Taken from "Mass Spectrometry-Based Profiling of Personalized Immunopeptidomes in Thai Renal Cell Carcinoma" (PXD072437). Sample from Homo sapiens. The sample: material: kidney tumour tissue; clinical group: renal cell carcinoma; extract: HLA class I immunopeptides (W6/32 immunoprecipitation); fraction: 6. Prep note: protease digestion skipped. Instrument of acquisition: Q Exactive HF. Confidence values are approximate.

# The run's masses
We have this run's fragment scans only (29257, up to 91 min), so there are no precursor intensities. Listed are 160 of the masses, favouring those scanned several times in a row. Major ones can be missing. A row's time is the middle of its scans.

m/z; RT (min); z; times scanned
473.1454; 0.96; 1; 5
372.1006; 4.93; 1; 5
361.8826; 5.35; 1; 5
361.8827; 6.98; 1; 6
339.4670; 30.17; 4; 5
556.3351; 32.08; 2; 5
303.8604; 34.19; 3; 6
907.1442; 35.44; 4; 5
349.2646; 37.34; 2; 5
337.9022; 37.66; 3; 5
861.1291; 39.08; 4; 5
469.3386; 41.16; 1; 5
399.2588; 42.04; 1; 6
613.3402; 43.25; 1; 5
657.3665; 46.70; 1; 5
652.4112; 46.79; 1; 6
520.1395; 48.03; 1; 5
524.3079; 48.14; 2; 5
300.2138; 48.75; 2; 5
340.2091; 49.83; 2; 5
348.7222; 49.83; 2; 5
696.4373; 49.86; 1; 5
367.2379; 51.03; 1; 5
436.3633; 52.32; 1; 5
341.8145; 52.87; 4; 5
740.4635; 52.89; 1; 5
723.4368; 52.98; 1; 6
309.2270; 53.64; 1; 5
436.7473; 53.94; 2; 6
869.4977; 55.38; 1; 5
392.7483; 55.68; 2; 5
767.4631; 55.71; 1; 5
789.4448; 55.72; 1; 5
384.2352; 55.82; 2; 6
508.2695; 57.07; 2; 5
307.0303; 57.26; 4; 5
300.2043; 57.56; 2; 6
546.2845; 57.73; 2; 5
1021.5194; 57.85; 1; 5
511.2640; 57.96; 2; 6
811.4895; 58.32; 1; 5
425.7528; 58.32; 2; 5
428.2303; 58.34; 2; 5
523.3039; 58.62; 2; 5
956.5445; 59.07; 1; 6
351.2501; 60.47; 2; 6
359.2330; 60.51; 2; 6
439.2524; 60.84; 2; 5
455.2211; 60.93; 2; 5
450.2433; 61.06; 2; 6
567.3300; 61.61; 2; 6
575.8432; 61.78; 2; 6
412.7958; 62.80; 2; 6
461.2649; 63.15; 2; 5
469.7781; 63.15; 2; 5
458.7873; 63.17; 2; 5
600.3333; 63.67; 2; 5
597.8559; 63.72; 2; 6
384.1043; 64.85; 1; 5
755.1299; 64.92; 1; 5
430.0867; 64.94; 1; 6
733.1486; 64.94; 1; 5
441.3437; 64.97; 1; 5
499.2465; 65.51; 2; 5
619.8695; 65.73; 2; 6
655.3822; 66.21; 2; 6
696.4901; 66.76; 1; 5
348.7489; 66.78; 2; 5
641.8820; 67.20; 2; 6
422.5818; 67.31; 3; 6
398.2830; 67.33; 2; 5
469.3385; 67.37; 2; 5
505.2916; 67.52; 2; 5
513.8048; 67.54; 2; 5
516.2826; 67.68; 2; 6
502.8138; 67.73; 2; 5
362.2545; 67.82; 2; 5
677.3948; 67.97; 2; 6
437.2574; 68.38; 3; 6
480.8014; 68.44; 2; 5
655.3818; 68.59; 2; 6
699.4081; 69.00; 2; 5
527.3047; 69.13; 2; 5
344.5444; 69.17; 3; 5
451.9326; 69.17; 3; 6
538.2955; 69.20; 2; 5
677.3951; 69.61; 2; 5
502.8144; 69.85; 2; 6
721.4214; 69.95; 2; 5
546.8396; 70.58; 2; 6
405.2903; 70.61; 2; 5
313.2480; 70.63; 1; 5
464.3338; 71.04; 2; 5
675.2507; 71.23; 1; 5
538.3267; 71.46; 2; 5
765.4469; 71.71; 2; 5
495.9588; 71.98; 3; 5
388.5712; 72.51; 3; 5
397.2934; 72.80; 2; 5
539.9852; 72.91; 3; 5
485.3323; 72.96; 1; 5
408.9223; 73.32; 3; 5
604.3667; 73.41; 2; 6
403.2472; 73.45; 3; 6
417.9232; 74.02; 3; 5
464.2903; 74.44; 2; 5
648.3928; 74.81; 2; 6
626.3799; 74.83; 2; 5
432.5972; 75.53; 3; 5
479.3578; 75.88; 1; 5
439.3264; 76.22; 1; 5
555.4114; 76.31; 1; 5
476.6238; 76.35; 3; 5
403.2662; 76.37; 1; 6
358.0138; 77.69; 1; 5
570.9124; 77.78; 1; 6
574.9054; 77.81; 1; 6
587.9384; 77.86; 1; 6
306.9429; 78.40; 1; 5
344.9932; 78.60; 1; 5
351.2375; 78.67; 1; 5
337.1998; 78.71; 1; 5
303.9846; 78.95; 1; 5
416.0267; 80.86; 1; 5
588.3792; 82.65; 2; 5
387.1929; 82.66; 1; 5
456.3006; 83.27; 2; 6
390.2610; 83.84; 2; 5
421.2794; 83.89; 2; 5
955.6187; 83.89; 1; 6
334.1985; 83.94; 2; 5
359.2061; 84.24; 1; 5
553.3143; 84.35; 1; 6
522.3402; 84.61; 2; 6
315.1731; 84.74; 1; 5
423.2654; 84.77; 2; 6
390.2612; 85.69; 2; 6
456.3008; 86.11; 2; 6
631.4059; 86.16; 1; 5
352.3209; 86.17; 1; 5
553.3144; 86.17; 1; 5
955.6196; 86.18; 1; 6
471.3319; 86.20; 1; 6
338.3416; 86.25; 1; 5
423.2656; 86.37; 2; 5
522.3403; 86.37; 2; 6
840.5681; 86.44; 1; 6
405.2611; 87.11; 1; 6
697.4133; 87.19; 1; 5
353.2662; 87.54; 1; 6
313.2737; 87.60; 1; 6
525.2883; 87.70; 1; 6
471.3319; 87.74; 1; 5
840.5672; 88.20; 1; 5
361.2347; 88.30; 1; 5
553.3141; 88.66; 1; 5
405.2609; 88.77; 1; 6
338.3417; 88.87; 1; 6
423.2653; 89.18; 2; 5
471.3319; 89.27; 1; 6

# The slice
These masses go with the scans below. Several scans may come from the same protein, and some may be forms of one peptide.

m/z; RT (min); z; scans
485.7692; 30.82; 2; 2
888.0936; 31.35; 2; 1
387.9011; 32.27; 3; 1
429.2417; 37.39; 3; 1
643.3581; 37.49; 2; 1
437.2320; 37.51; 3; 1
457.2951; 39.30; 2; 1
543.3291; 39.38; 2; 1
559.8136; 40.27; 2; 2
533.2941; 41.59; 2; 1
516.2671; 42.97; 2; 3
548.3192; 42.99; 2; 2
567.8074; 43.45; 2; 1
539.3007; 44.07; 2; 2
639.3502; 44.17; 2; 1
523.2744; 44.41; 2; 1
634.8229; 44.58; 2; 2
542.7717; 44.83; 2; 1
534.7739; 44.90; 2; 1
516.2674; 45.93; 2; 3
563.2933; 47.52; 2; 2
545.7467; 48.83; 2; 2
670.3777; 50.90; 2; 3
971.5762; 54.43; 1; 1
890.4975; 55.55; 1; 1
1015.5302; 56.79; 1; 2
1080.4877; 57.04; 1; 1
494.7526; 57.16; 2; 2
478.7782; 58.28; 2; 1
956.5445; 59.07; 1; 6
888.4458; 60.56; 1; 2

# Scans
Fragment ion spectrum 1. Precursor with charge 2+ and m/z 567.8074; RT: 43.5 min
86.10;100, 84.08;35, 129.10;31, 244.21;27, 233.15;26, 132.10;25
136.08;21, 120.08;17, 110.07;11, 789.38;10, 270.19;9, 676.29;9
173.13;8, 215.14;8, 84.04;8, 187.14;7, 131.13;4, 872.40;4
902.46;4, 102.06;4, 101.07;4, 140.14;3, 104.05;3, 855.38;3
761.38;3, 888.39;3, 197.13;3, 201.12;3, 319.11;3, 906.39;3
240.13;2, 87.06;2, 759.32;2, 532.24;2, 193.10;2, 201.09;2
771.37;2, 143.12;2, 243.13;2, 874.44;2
Candidate peptides:
1. KEAMTDIITL, probability 90%
Peaks accounted for:
84.04  imm. E-H2O
84.08  imm. K-NH3
86.10  imm. L/I
102.06  imm. E
104.05  imm. M
132.10  y1+
201.09  EA internal
215.14  y2-H2O+
233.15  y2+
240.13  b2-H2O+
676.29  b6+
761.38  a7+
771.37  b7-H2O+
789.38  b7+
902.46  b8+

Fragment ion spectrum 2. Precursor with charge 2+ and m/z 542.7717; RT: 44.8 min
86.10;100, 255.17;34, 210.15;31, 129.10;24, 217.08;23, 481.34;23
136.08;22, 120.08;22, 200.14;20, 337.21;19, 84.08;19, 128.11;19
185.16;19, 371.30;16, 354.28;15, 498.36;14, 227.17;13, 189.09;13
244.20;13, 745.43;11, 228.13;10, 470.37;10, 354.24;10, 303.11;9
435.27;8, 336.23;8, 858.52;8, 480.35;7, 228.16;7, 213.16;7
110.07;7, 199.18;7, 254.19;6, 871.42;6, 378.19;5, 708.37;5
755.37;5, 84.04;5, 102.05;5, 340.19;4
Candidate peptides:
1. SEIPEIIHM(+15.99), probability 85%
Peaks accounted for:
84.04  imm. E-H2O
86.10  imm. L/I
102.05  imm. E
110.07  imm. H
189.09  a2+
217.08  b2+
303.11  y2+
340.19  EIP internal
378.19  y6++
755.37  y6+

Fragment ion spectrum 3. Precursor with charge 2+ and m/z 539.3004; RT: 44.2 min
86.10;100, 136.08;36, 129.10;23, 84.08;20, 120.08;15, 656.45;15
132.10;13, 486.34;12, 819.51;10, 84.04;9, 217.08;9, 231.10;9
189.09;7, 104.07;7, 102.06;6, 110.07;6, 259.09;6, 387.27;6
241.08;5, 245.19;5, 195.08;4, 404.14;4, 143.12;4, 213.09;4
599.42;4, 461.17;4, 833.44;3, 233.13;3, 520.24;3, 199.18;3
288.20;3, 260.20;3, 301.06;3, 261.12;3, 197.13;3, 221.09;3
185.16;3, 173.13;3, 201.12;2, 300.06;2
Candidate peptides:
1. EEYGLVVRL, probability 99%
Peaks accounted for:
84.04  imm. E-H2O
86.10  imm. L/I
102.06  a1+
132.10  y1+
136.08  imm. Y
221.09  YG internal
231.10  a2+
241.08  b2-H2O+
259.09  b2+
288.20  y2+
387.27  y3+
404.14  b3-H2O+
461.17  b4-H2O+
486.34  y4+
599.42  y5+
656.45  y6+
819.51  y7+

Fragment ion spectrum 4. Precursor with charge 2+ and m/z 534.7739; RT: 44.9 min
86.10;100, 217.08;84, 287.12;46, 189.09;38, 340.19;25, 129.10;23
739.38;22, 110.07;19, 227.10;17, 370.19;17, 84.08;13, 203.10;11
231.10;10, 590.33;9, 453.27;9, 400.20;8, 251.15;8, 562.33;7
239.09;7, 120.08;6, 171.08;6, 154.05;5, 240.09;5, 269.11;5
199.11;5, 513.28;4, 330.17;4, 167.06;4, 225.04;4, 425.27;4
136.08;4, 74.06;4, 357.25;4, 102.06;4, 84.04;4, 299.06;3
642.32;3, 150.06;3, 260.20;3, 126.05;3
Against scan 2, the neutral mass is about 16.00 Da lighter. Recurring here: that scan's b2+. Shifted by that mass, divided by the ion's charge: that scan's y2+ to 287.12, y6+ to 739.38, y6++ to 370.19.
Candidate peptides:
1. SEIPEIIHM, probability 99%
Peaks accounted for:
84.04  imm. E-H2O
86.10  imm. L/I
102.06  imm. E
110.07  imm. H
150.06  y1+
189.09  a2+
199.11  PE-CO internal
217.08  b2+
227.10  PE internal
251.15  IH internal
269.11  y2-H2O+
287.12  y2+
330.17  b3+
340.19  EIP internal
370.19  y6++
400.20  y3+
453.27  IPEI internal
513.28  y4+
590.33  PEIIH internal
642.32  y5+
739.38  y6+

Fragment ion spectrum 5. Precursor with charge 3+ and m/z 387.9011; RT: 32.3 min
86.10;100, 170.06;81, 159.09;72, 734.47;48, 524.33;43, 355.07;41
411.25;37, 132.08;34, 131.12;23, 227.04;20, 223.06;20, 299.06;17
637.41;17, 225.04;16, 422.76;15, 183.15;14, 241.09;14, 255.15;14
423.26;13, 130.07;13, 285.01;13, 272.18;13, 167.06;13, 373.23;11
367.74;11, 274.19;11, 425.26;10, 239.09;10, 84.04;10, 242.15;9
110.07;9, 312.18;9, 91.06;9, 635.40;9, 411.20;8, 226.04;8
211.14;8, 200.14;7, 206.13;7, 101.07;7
Candidate peptides:
1. WLQPLLHRV, probability 99%
Peaks accounted for:
84.04  imm. Q-NH3
86.10  imm. L/I
101.07  imm. Q
110.07  imm. H
159.09  imm. W
183.15  PL-CO internal
206.13  y3++
211.14  PL internal
242.15  LQ internal
272.18  a2+
274.19  y2+
367.74  y6++
411.20  b3-NH3+
411.25  y3+
524.33  y4+
637.41  y5+
734.47  y6+

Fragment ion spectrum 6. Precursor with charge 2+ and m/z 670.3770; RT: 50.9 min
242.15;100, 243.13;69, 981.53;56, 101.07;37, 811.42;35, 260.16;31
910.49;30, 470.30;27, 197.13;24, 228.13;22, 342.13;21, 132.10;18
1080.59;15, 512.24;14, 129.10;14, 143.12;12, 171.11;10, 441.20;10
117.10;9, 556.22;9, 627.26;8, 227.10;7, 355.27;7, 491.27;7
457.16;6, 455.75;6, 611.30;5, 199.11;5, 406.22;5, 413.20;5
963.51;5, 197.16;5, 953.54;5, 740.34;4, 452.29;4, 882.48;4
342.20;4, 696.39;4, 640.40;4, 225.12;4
Candidate peptides:
1. KLLDPEDVAVQL, probability 99%
Peaks accounted for:
101.07  imm. Q
132.10  y1+
143.12  VA-CO internal
171.11  VA internal
199.11  PE-CO internal
227.10  PE internal
228.13  VQ internal
242.15  y2-H2O+
243.13  y2-NH3+
260.16  y2+
342.13  DPE internal
342.20  y3-NH3+
355.27  b3+
406.22  b7++
441.20  PEDV internal
452.29  b4-H2O+
455.75  b8++
457.16  DPED internal
470.30  b4+
491.27  b9++
512.24  PEDVA internal
611.30  PEDVAV internal
696.39  b6+
811.42  b7+
910.49  b8+
953.54  a9+
963.51  b9-H2O+
981.53  b9+
1080.59  b10+

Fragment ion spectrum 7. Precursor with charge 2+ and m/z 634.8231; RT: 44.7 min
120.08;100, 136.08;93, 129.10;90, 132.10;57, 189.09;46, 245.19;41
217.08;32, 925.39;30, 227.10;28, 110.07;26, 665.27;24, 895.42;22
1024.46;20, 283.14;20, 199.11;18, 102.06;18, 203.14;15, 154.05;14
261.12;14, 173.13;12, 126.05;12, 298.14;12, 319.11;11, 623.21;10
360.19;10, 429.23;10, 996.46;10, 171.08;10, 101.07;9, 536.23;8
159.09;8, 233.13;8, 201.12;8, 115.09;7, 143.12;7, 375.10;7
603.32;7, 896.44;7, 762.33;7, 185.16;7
Candidate peptides:
1. KEYDEPYVLL, probability 99%
Peaks accounted for:
102.06  imm. E
132.10  y1+
136.08  imm. Y
245.19  y2+
360.19  PYV internal
536.23  b4+
665.27  b5+
762.33  b6+
925.39  b7+
996.46  a8+
1024.46  b8+

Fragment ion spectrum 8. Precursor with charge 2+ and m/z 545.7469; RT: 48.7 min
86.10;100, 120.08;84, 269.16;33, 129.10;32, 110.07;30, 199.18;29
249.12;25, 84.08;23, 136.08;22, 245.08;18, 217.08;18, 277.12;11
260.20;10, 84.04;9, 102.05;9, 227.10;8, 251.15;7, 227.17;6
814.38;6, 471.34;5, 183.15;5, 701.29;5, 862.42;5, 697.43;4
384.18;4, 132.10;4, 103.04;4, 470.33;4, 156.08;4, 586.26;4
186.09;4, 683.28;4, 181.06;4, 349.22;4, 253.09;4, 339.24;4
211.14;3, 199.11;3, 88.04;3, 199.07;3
Candidate peptides:
1. FELDAMDHL, probability 99%
Peaks accounted for:
84.04  imm. E-H2O
86.10  imm. L/I
88.04  imm. D
102.05  imm. E
110.07  imm. H
120.08  imm. F
132.10  y1+
249.12  a2+
251.15  y2-H2O+
253.09  DH internal
269.16  y2+
277.12  b2+
384.18  y3+
586.26  y5+
683.28  y6-H2O+
701.29  y6+
814.38  y7+

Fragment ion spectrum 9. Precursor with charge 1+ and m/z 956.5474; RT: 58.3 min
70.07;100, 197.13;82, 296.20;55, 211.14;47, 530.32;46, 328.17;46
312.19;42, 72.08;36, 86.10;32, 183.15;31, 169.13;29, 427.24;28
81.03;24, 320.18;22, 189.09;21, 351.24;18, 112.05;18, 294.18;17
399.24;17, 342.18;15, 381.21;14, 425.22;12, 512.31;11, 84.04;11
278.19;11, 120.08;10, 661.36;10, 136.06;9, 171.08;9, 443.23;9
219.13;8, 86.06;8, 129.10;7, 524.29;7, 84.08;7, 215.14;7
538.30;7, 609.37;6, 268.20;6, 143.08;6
Candidate peptides:
1. VPVMPLTSI, probability 99%
Peaks accounted for:
70.07  imm. P
72.08  imm. V
86.10  imm. L/I
169.13  a2+
171.08  TS-H2O internal
183.15  PL-CO internal
189.09  TS internal
197.13  b2+
211.14  PL internal
215.14  LT internal
219.13  y2+
268.20  a3+
294.18  PLT-H2O internal
296.20  b3+
312.19  PLT internal
320.18  y3+
328.17  PVM internal
342.18  MPL internal
425.22  PVMP internal
427.24  b4+
443.23  MPLT internal
512.31  y5-H2O+
524.29  b5+
530.32  y5+
538.30  PVMPL internal
661.36  y6+

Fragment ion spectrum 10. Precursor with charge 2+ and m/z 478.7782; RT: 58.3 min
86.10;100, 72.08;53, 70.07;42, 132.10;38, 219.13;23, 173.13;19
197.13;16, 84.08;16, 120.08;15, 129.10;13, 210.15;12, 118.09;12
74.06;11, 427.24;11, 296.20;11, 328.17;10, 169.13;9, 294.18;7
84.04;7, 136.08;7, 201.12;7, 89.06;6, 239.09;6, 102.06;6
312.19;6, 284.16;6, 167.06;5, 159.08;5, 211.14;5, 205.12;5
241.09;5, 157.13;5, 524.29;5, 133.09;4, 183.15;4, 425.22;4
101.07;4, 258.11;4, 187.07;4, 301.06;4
The same neutral mass as scan 9, in a different charge state and at about the same time. The peaks in common include scan 9's b2+, b3+, b4+, b5+ and y2+.
Candidate peptides:
1. VPVMPLTSI, probability 99%
Peaks accounted for:
70.07  imm. P
72.08  imm. V
74.06  imm. T
86.10  imm. L/I
132.10  y1+
169.13  a2+
183.15  PL-CO internal
197.13  b2+
201.12  y2-H2O+
211.14  PL internal
219.13  y2+
294.18  PLT-H2O internal
296.20  b3+
312.19  PLT internal
328.17  PVM internal
425.22  PVMP internal
427.24  b4+
524.29  b5+

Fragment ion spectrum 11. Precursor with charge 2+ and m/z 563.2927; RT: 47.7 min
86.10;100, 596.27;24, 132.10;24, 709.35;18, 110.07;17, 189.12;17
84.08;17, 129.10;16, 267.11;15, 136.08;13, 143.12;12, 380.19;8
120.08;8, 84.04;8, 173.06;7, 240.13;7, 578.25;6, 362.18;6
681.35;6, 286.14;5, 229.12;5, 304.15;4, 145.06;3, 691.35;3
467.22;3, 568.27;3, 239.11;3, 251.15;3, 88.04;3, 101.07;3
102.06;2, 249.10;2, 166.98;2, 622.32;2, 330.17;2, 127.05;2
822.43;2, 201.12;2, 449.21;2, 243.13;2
Candidate peptides:
1. HEISEIIDGL, probability 99%
Peaks accounted for:
84.04  imm. E-H2O
86.10  imm. L/I
88.04  imm. D
102.06  imm. E
110.07  imm. H
132.10  y1+
145.06  DG-CO internal
173.06  DG internal
189.12  y2+
201.12  IS internal
229.12  ID internal
239.11  a2+
243.13  EI internal
249.10  b2-H2O+
267.11  b2+
286.14  y3-H2O+
304.15  y3+
330.17  EIS internal
362.18  b3-H2O+
380.19  b3+
449.21  b4-H2O+
467.22  b4+
568.27  a5+
578.25  b5-H2O+
596.27  b5+
681.35  a6+
691.35  b6-H2O+
709.35  b6+
822.43  b7+

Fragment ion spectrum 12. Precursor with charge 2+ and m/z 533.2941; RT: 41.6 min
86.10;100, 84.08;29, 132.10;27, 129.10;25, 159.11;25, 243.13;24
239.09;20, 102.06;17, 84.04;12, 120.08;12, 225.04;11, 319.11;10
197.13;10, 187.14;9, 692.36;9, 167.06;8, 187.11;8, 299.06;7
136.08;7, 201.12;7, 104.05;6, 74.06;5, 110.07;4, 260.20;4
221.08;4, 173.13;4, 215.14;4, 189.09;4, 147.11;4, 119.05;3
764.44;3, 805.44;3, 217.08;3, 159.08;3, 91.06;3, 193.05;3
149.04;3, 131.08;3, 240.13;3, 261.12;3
Candidate peptides:
1. KEYASLIEL, probability 90%
Peaks accounted for:
84.04  imm. E-H2O
84.08  imm. K-NH3
86.10  imm. L/I
102.06  imm. E
132.10  y1+
136.08  imm. Y
240.13  b2-H2O+
243.13  y2-H2O+
692.36  b6+
805.44  b7+

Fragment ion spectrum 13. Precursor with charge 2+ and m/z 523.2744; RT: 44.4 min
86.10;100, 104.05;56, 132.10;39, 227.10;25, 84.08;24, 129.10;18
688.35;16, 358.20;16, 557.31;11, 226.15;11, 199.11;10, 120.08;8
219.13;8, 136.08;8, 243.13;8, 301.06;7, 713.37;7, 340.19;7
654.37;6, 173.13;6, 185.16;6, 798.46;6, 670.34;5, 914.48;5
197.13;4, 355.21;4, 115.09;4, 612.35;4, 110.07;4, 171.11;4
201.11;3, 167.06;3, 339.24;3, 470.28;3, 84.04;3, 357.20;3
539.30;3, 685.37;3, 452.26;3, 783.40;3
Candidate peptides:
1. MPKISMPEI, probability 99%
Peaks accounted for:
84.04  imm. E-H2O
84.08  imm. K-NH3
86.10  imm. L/I
104.05  imm. M
132.10  y1+
199.11  PE-CO internal
201.11  a2+
226.15  PK internal
227.10  PE internal
243.13  y2-H2O+
339.24  PKI internal
340.19  y3-H2O+
357.20  b3+
358.20  y3+
452.26  b4-H2O+
470.28  b4+
539.30  b5-H2O+
557.31  b5+
654.37  PKISMP internal
670.34  b6-H2O+
688.35  b6+

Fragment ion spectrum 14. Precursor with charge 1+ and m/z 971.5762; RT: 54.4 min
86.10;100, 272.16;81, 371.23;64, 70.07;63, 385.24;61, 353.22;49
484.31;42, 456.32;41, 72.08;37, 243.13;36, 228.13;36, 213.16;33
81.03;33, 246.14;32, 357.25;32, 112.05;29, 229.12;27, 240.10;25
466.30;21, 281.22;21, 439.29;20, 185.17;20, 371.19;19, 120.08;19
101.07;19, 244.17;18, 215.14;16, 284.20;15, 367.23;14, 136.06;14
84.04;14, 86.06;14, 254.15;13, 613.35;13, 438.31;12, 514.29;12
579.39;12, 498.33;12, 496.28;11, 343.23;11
Candidate peptides:
1. VLATVLELN, probability 65%
2. VLTGILEQV, probability 25%
Fragments explained for the first candidate:
72.08  imm. V
84.04  imm. E-H2O
86.10  imm. L/I
185.17  a2+
213.16  b2+
228.13  y2-H2O+
246.14  y2+
254.15  ATV-H2O internal
272.16  ATV internal
284.20  b3+
357.25  a4+
367.23  b4-H2O+
385.24  b4+
456.32  a5+
466.30  b5-H2O+
484.31  b5+
579.39  b6-H2O+

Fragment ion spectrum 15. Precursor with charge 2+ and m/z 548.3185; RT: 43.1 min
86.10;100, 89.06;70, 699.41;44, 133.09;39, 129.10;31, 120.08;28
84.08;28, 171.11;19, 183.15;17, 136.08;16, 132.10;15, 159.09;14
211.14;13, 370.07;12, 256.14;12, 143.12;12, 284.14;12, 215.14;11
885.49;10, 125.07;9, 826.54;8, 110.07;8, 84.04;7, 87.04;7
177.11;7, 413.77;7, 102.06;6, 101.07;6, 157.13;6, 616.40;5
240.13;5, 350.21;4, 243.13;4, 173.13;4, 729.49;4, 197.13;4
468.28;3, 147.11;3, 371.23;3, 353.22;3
Candidate peptides:
1. LPWPQRVSI, probability 90%
Peaks accounted for:
84.04  imm. Q-NH3
86.10  imm. L/I
101.07  imm. Q
132.10  y1+
159.09  imm. W
183.15  a2+
211.14  b2+
350.21  y6++
699.41  y6+
885.49  y7+

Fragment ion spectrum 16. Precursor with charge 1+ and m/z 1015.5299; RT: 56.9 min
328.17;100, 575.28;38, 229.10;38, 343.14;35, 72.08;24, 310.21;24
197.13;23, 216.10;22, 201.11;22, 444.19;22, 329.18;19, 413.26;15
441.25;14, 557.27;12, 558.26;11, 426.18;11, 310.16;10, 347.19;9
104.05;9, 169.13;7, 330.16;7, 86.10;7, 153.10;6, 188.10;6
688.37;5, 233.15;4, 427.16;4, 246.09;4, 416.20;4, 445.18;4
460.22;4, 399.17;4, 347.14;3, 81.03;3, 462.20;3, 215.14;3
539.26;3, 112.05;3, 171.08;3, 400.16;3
Candidate peptides:
1. MPVIPMNTI, probability 99%
Peaks accounted for:
72.08  imm. V
86.10  imm. L/I
104.05  imm. M
169.13  PV-CO internal
188.10  NT-CO internal
197.13  PV internal
201.11  a2+
215.14  y2-H2O+
216.10  NT internal
229.10  b2+
233.15  y2+
246.09  MN internal
310.21  PVI internal
328.17  b3+
329.18  y3-H2O+
343.14  PMN internal
347.14  MNT internal
347.19  y3+
413.26  a4+
441.25  b4+
444.19  PMNT internal
460.22  y4-H2O+
557.27  y5-H2O+
558.26  y5-NH3+
575.28  y5+
688.37  y6+

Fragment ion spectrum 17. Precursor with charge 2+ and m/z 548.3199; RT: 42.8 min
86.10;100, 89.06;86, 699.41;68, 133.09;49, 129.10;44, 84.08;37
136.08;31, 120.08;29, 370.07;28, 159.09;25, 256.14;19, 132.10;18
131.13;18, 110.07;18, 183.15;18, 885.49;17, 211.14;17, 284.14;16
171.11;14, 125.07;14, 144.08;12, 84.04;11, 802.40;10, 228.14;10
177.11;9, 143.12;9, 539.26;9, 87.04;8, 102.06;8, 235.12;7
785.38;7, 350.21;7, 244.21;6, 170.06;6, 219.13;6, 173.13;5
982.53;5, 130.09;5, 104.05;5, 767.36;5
The same precursor as scan 15 and at about the same time. Shared peaks include scan 15's b2+, y1+, y6+, y6++ and y7+.
Candidate peptides:
1. LPWPQRVSI, probability 99%
Peaks accounted for:
84.04  imm. Q-NH3
86.10  imm. L/I
132.10  y1+
159.09  imm. W
183.15  a2+
211.14  b2+
219.13  y2+
350.21  y6++
699.41  y6+
885.49  y7+

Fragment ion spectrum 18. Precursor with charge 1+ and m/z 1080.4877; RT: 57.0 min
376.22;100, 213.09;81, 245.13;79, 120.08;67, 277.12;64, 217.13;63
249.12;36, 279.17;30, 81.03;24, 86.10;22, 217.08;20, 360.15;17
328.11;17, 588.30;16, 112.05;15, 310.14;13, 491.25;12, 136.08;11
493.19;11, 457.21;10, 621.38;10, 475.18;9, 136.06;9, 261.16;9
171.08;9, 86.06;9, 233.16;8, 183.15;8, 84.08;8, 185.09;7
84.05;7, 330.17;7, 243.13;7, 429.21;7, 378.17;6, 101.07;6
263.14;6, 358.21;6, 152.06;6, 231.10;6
Candidate peptides:
1. FETDPDPFL, probability 99%
Peaks accounted for:
84.05  imm. E-H2O
86.10  imm. L/I
120.08  imm. F
185.09  DP-CO internal
213.09  DP internal
217.08  TD internal
217.13  PF-CO internal
231.10  ET internal
245.13  PF internal
249.12  a2+
261.16  y2-H2O+
277.12  b2+
279.17  y2+
310.14  PDP internal
328.11  DPD internal
358.21  y3-H2O+
360.15  DPF internal
376.22  y3+
378.17  b3+
457.21  PDPF internal
475.18  b4-H2O+
491.25  y4+
493.19  b4+
588.30  y5+

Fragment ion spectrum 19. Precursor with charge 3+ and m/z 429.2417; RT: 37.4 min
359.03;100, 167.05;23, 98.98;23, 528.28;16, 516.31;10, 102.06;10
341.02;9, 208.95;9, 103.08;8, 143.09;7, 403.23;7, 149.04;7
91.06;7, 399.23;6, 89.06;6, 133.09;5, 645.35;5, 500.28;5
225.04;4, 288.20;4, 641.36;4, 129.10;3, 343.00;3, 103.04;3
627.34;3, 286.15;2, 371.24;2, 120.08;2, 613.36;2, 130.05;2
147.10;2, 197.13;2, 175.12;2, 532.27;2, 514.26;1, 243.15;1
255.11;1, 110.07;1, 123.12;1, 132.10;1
Candidate peptides:
1. RELELELDRL, probability 99%
Peaks accounted for:
102.06  imm. E
132.10  y1+
286.15  b2+
288.20  y2+
371.24  a3+
399.23  b3+
403.23  y3+
500.28  a4+
516.31  y4+
528.28  b4+
613.36  a5+
627.34  y5-H2O+
641.36  b5+
645.35  y5+

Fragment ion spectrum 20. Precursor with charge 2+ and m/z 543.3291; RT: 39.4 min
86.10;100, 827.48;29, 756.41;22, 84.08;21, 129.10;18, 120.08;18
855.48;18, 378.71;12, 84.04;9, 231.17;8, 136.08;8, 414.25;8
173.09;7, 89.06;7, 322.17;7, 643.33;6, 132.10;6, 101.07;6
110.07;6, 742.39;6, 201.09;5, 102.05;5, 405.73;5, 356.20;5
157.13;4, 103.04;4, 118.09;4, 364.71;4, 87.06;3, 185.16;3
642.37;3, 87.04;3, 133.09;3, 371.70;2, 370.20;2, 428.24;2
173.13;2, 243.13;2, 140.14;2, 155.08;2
Candidate peptides:
1. LPRQFNVIV, probability 95%
Peaks accounted for:
84.04  imm. Q-NH3
86.10  imm. L/I
87.06  imm. N
101.07  imm. Q
118.09  y1+
120.08  imm. F
231.17  y2+
370.20  b6-NH3++
378.71  b6++
428.24  b7++
642.37  b5+
643.33  PRQFN internal
742.39  PRQFNV internal
756.41  b6+
827.48  a7+
855.48  b7+

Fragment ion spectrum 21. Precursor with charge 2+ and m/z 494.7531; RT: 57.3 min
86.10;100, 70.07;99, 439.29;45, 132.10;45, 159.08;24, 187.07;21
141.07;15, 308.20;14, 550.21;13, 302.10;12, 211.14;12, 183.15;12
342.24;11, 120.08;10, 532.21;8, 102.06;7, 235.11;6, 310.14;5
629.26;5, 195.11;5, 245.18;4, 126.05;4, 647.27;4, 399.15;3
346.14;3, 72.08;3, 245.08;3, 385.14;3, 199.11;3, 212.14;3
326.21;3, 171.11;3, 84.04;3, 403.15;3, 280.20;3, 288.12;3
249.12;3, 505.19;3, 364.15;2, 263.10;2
Candidate peptides:
1. GEDFTPPIL, probability 99%
Peaks accounted for:
70.07  imm. P
84.04  imm. E-H2O
86.10  imm. L/I
102.06  imm. E
120.08  imm. F
132.10  y1+
159.08  a2+
171.11  TP-CO internal
183.15  PI-CO internal
187.07  b2+
195.11  PP internal
199.11  TP internal
211.14  PI internal
235.11  DF-CO internal
245.08  ED internal
245.18  y2+
249.12  FT internal
263.10  DF internal
302.10  b3+
308.20  PPI internal
342.24  y3+
346.14  DFT-H2O internal
364.15  DFT internal
439.29  y4+
532.21  b5-H2O+
550.21  b5+
629.26  b6-H2O+
647.27  b6+

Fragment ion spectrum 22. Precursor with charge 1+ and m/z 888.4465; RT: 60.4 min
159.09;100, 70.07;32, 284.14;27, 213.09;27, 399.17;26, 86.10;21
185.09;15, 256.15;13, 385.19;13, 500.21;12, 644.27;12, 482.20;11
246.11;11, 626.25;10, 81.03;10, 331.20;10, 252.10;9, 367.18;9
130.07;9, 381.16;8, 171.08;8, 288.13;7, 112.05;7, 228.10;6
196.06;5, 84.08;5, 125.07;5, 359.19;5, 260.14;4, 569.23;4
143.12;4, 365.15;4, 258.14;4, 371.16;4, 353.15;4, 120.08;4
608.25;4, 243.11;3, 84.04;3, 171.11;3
Candidate peptides:
1. DPWTSGII, probability 98%
Peaks accounted for:
70.07  imm. P
86.10  imm. L/I
143.12  GI-CO internal
159.09  imm. W
171.11  GI internal
185.09  a2+
213.09  b2+
228.10  TSG-H2O internal
246.11  TSG internal
256.15  PW-CO internal
258.14  SGI internal
260.14  WT-CO internal
284.14  PW internal
288.13  WT internal
359.19  TSGI internal
367.18  PWT-H2O internal
385.19  PWT internal
399.17  b3+
482.20  b4-H2O+
500.21  b4+
569.23  b5-H2O+
626.25  b6-H2O+
644.27  b6+

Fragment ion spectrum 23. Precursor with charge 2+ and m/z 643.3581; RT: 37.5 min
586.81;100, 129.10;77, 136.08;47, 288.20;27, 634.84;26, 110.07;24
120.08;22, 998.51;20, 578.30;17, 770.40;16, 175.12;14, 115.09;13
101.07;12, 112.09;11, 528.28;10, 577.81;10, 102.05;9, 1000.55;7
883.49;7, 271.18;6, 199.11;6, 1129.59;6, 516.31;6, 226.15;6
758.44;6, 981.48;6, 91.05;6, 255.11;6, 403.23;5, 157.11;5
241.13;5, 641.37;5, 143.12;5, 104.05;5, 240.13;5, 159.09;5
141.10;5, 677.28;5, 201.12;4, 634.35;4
Same neutral mass as scan 19, at another charge and at about the same time. The peaks in common include that scan's b4+, b5+, y2+, y3+ and y4+.
Candidate peptides:
1. RELELELDRL, probability 99%
Peaks accounted for:
102.05  imm. E
112.09  imm. R-NH3
271.18  y2-NH3+
288.20  y2+
403.23  y3+
516.31  y4+
528.28  b4+
577.81  b9++
634.35  parent-H2O++
634.84  parent-NH3++
641.37  b5+
758.44  y6+
770.40  b6+
883.49  b7+
981.48  b8-NH3+
998.51  b8+
1000.55  y8+
1129.59  y9+

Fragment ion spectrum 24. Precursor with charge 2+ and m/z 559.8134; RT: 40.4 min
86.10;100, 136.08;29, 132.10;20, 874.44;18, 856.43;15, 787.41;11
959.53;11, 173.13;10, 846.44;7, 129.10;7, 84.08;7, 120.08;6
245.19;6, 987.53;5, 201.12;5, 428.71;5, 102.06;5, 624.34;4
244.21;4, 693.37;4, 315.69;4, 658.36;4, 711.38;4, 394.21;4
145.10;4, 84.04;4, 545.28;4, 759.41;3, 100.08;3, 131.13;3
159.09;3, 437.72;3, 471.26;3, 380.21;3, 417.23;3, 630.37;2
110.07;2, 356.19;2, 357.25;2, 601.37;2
Candidate peptides:
1. YPRQLESLI, probability 99%
Peaks accounted for:
84.04  imm. E-H2O
86.10  imm. L/I
102.06  imm. E
132.10  y1+
136.08  imm. Y
173.13  SL-CO internal
201.12  SL internal
245.19  y2+
394.21  b6++
417.23  b3+
428.71  b7-H2O++
437.72  b7++
545.28  b4+
624.34  PRQLE internal
658.36  b5+
711.38  PRQLES internal
759.41  a6+
787.41  b6+
846.44  a7+
856.43  b7-H2O+
874.44  b7+
959.53  a8+
987.53  b8+

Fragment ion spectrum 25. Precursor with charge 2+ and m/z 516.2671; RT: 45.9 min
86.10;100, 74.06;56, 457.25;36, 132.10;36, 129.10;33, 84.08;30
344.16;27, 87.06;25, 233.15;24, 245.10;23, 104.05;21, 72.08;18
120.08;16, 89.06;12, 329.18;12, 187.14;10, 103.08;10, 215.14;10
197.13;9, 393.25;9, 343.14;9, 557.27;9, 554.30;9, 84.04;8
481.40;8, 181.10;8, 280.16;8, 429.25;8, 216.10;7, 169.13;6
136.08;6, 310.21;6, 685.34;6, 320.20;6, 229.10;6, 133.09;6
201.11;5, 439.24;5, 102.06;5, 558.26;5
Compared with scan 16, the neutral mass is about 16.00 Da heavier. Recurring here: scan 16's y2+. Shifted by that mass: scan 16's b2+ to 245.10, b3+ to 344.16, b4+ to 457.25.
Candidate peptides:
1. M(+15.99)PVIPMNTI, probability 99%
Peaks accounted for:
72.08  imm. V
74.06  imm. T
86.10  imm. L/I
87.06  imm. N
104.05  imm. M
132.10  y1+
169.13  PV-CO internal
181.10  b2-CH4SO+
197.13  PV internal
201.11  PM-CO internal
215.14  y2-H2O+
216.10  NT internal
229.10  PM internal
233.15  y2+
245.10  b2+
280.16  b3-CH4SO+
310.21  PVI internal
329.18  y3-H2O+
343.14  PMN internal
344.16  b3+
393.25  b4-CH4SO+
429.25  a4+
439.24  b4-H2O+
457.25  b4+
554.30  b5+
557.27  y5-H2O+
558.26  y5-NH3+
685.34  b6+

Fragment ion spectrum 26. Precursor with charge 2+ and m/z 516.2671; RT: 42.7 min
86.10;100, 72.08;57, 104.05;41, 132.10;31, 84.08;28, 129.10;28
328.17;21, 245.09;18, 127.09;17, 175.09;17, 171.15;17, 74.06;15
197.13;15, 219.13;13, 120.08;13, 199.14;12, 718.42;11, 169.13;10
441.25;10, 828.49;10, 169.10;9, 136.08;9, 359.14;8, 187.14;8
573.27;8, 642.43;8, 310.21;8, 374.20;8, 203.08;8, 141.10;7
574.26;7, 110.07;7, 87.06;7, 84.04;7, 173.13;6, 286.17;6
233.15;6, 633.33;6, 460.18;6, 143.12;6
Relative to scan 16, this peptide measures about 16.00 Da heavier. Recurring here: scan 16's b3+, b4+ and y2+.
Candidate peptides:
1. MPVIPM(+15.99)NTI, probability 95%
Peaks accounted for:
72.08  imm. V
74.06  imm. T
86.10  imm. L/I
87.06  imm. N
104.05  imm. M
132.10  y1+
169.13  PV-CO internal
197.13  PV internal
233.15  y2+
245.09  PM(+15.99) internal
310.21  PVI internal
328.17  b3+
359.14  PM(+15.99)N internal
441.25  b4+
460.18  PM(+15.99)NT internal
573.27  y5-H2O+
574.26  y5-NH3+

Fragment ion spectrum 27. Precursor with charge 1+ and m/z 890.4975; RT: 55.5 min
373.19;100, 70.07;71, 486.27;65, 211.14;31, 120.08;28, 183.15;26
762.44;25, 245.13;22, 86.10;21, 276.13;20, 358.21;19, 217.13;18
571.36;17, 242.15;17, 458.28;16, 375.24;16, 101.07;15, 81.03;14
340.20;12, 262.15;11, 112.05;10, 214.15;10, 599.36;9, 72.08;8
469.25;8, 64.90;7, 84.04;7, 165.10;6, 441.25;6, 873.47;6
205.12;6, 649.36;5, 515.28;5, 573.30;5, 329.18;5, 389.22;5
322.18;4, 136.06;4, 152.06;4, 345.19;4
Candidate peptides:
1. LPFQLSSV, probability 90%
Peaks accounted for:
70.07  imm. P
72.08  imm. V
84.04  imm. Q-NH3
86.10  imm. L/I
101.07  imm. Q
120.08  imm. F
183.15  a2+
205.12  y2+
211.14  b2+
214.15  QL-CO internal
217.13  PF-CO internal
242.15  QL internal
245.13  PF internal
276.13  FQ internal
329.18  QLS internal
358.21  b3+
373.19  PFQ internal
389.22  FQL internal
458.28  a4+
469.25  b4-NH3+
486.27  b4+
515.28  y5-H2O+
571.36  a5+
573.30  PFQLS internal
599.36  b5+
873.47  parent-NH3+

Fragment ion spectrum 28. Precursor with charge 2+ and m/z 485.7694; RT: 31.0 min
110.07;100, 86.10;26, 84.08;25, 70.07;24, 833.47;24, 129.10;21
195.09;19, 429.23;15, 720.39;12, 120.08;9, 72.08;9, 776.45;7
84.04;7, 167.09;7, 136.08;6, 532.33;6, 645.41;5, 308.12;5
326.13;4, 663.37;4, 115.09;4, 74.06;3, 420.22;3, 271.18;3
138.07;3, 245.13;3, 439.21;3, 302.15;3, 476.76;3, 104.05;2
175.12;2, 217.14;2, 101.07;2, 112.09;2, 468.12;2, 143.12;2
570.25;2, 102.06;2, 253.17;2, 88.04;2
Candidate peptides:
1. HGMIMLRI, probability 99%
Peaks accounted for:
86.10  imm. L/I
104.05  imm. M
110.07  imm. H
112.09  imm. R-NH3
167.09  a2+
195.09  b2+
217.14  MI-CO internal
245.13  MI internal
271.18  y2-NH3+
302.15  GMI internal
308.12  b3-H2O+
326.13  b3+
420.22  b7++
439.21  b4+
476.76  parent-H2O++
532.33  y4+
570.25  b5+
645.41  y5+
776.45  y6+
833.47  y7+

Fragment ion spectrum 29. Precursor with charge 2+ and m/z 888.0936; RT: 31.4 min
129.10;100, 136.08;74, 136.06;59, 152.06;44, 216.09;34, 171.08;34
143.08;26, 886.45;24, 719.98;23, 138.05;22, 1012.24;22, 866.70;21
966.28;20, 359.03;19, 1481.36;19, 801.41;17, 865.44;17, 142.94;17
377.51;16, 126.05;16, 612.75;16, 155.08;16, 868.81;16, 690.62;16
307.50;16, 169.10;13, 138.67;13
Candidate peptides: unknown

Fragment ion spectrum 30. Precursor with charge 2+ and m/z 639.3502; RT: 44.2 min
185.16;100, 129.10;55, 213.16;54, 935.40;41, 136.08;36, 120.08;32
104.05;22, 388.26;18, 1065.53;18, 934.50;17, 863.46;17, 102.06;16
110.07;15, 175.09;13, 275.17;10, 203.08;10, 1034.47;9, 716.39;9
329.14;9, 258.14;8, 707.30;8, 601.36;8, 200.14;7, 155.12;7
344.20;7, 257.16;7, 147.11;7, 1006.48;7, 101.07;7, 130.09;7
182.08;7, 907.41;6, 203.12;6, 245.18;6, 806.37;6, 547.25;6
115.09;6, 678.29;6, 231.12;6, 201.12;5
Candidate peptides:
1. IVMAFDNVLQK, probability 99%
Peaks accounted for:
101.07  imm. Q
104.05  imm. M
120.08  imm. F
129.10  y1-H2O+
130.09  y1-NH3+
147.11  y1+
175.09  MA-CO internal
185.16  a2+
203.08  MA internal
203.12  VM-CO internal
213.16  b2+
231.12  VM internal
257.16  y2-H2O+
258.14  y2-NH3+
275.17  y2+
329.14  DNV internal
344.20  b3+
388.26  y3+
601.36  y5+
716.39  y6+
863.46  y7+
934.50  y8+
1065.53  y9+

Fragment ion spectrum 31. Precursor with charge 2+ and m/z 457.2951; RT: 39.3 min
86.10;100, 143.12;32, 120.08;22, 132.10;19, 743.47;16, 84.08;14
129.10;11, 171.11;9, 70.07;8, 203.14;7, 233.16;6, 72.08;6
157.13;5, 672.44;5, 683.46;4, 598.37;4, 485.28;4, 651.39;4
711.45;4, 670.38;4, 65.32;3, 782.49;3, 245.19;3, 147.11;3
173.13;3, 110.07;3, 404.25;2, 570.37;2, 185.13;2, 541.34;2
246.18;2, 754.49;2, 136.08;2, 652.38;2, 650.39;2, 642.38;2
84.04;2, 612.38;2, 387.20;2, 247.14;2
Candidate peptides:
1. GLASRIIAL, probability 95%
Peaks accounted for:
86.10  imm. L/I
132.10  y1+
143.12  a2+
171.11  b2+
185.13  y2-H2O+
203.14  y2+
485.28  b5+
570.37  a6+
598.37  b6+
672.44  y6+
683.46  a7+
711.45  b7+
743.47  y7+
754.49  a8+
782.49  b8+

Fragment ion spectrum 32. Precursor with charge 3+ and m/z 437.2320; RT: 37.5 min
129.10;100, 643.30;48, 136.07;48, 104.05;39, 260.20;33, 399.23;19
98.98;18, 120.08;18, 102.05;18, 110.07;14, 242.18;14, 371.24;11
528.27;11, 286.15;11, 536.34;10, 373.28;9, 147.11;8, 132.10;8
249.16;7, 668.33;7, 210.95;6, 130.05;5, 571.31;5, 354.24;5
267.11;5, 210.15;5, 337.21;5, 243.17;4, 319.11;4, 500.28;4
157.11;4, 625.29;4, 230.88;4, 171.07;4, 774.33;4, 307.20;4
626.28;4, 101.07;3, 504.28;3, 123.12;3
Candidate peptides:
1. RELEDMYLKL, probability 99%
Peaks accounted for:
102.05  imm. E
104.05  imm. M
132.10  y1+
136.07  imm. Y
242.18  y2-H2O+
243.17  y2-NH3+
260.20  y2+
286.15  b2+
371.24  a3+
373.28  y3+
399.23  b3+
500.28  a4+
528.27  b4+
536.34  y4+
625.29  b5-H2O+
626.28  b5-NH3+
643.30  b5+
774.33  b6+

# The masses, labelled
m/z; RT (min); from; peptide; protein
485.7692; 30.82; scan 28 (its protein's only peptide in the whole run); HGMIMLRI; ARCN1 (rests on one peptide)
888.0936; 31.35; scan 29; unlabelled; -
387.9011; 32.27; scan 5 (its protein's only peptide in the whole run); WLQPLLHRV; GALNT14 (rests on one peptide)
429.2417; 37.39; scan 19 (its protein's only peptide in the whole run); RELELELDRL; HEXIM1 (rests on one peptide)
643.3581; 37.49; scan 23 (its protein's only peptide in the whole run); RELELELDRL; HEXIM1 (rests on one peptide)
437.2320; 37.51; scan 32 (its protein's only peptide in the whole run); RELEDMYLKL; SWAP70 (rests on one peptide)
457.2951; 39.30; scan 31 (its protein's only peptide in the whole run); GLASRIIAL; ANK1 (rests on one peptide)
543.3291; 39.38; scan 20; LPRQFNVIV; SYNE1
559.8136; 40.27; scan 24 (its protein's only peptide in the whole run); YPRQLESLI; MCM4 (rests on one peptide)
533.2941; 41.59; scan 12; KEYASLIEL; SYNE1
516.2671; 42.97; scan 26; MPVIPM(+15.99)NTI; OGT
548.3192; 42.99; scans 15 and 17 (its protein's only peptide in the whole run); LPWPQRVSI; IRAK2 (rests on one peptide)
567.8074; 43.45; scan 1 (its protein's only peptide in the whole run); KEAMTDIITL; CPT1A (rests on one peptide)
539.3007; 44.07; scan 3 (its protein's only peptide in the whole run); EEYGLVVRL; SPG11 (rests on one peptide)
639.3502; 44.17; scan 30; IVMAFDNVLQK; UTRN
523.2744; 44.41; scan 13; MPKISMPEI; AHNAK
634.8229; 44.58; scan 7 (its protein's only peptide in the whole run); KEYDEPYVLL; ABCC4 (rests on one peptide)
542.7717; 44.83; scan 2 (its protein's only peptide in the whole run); SEIPEIIHM(+15.99); FLT1 (rests on one peptide)
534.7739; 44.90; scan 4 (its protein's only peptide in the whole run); SEIPEIIHM; FLT1 (rests on one peptide)
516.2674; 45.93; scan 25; M(+15.99)PVIPMNTI; OGT
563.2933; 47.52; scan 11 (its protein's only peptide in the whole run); HEISEIIDGL; NCOR1 (rests on one peptide)
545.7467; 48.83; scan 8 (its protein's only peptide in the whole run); FELDAMDHL; LUC7L (or a close relative) (rests on one peptide)
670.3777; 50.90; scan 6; KLLDPEDVAVQL; UTRN
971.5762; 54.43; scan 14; VLATVLELN (uncertain); -
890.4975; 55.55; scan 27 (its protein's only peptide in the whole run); LPFQLSSV; MORC2 (rests on one peptide)
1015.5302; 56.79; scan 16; MPVIPMNTI; OGT
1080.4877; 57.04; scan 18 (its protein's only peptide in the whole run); FETDPDPFL; ZNF395 (rests on one peptide)
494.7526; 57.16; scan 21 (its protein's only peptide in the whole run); GEDFTPPIL; HNF1A (rests on one peptide)
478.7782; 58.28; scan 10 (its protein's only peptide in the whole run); VPVMPLTSI; ZC3H7A (rests on one peptide)
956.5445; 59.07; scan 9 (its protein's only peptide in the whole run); VPVMPLTSI; ZC3H7A (rests on one peptide)
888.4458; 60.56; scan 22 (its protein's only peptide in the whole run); DPWTSGII; SLC5A12 (rests on one peptide)

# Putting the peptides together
- Scans 6 and 30: 2 peptides of Utrophin (UTRN, P46939). These scans cover residues 226-237 and 2390-2400 of its 3433 residues.
- Scans 12 and 20: 2 peptides of Nesprin-1 (SYNE1, Q8NF91). These scans cover residues 4648-4656 and 4674-4682 of its 8797 residues.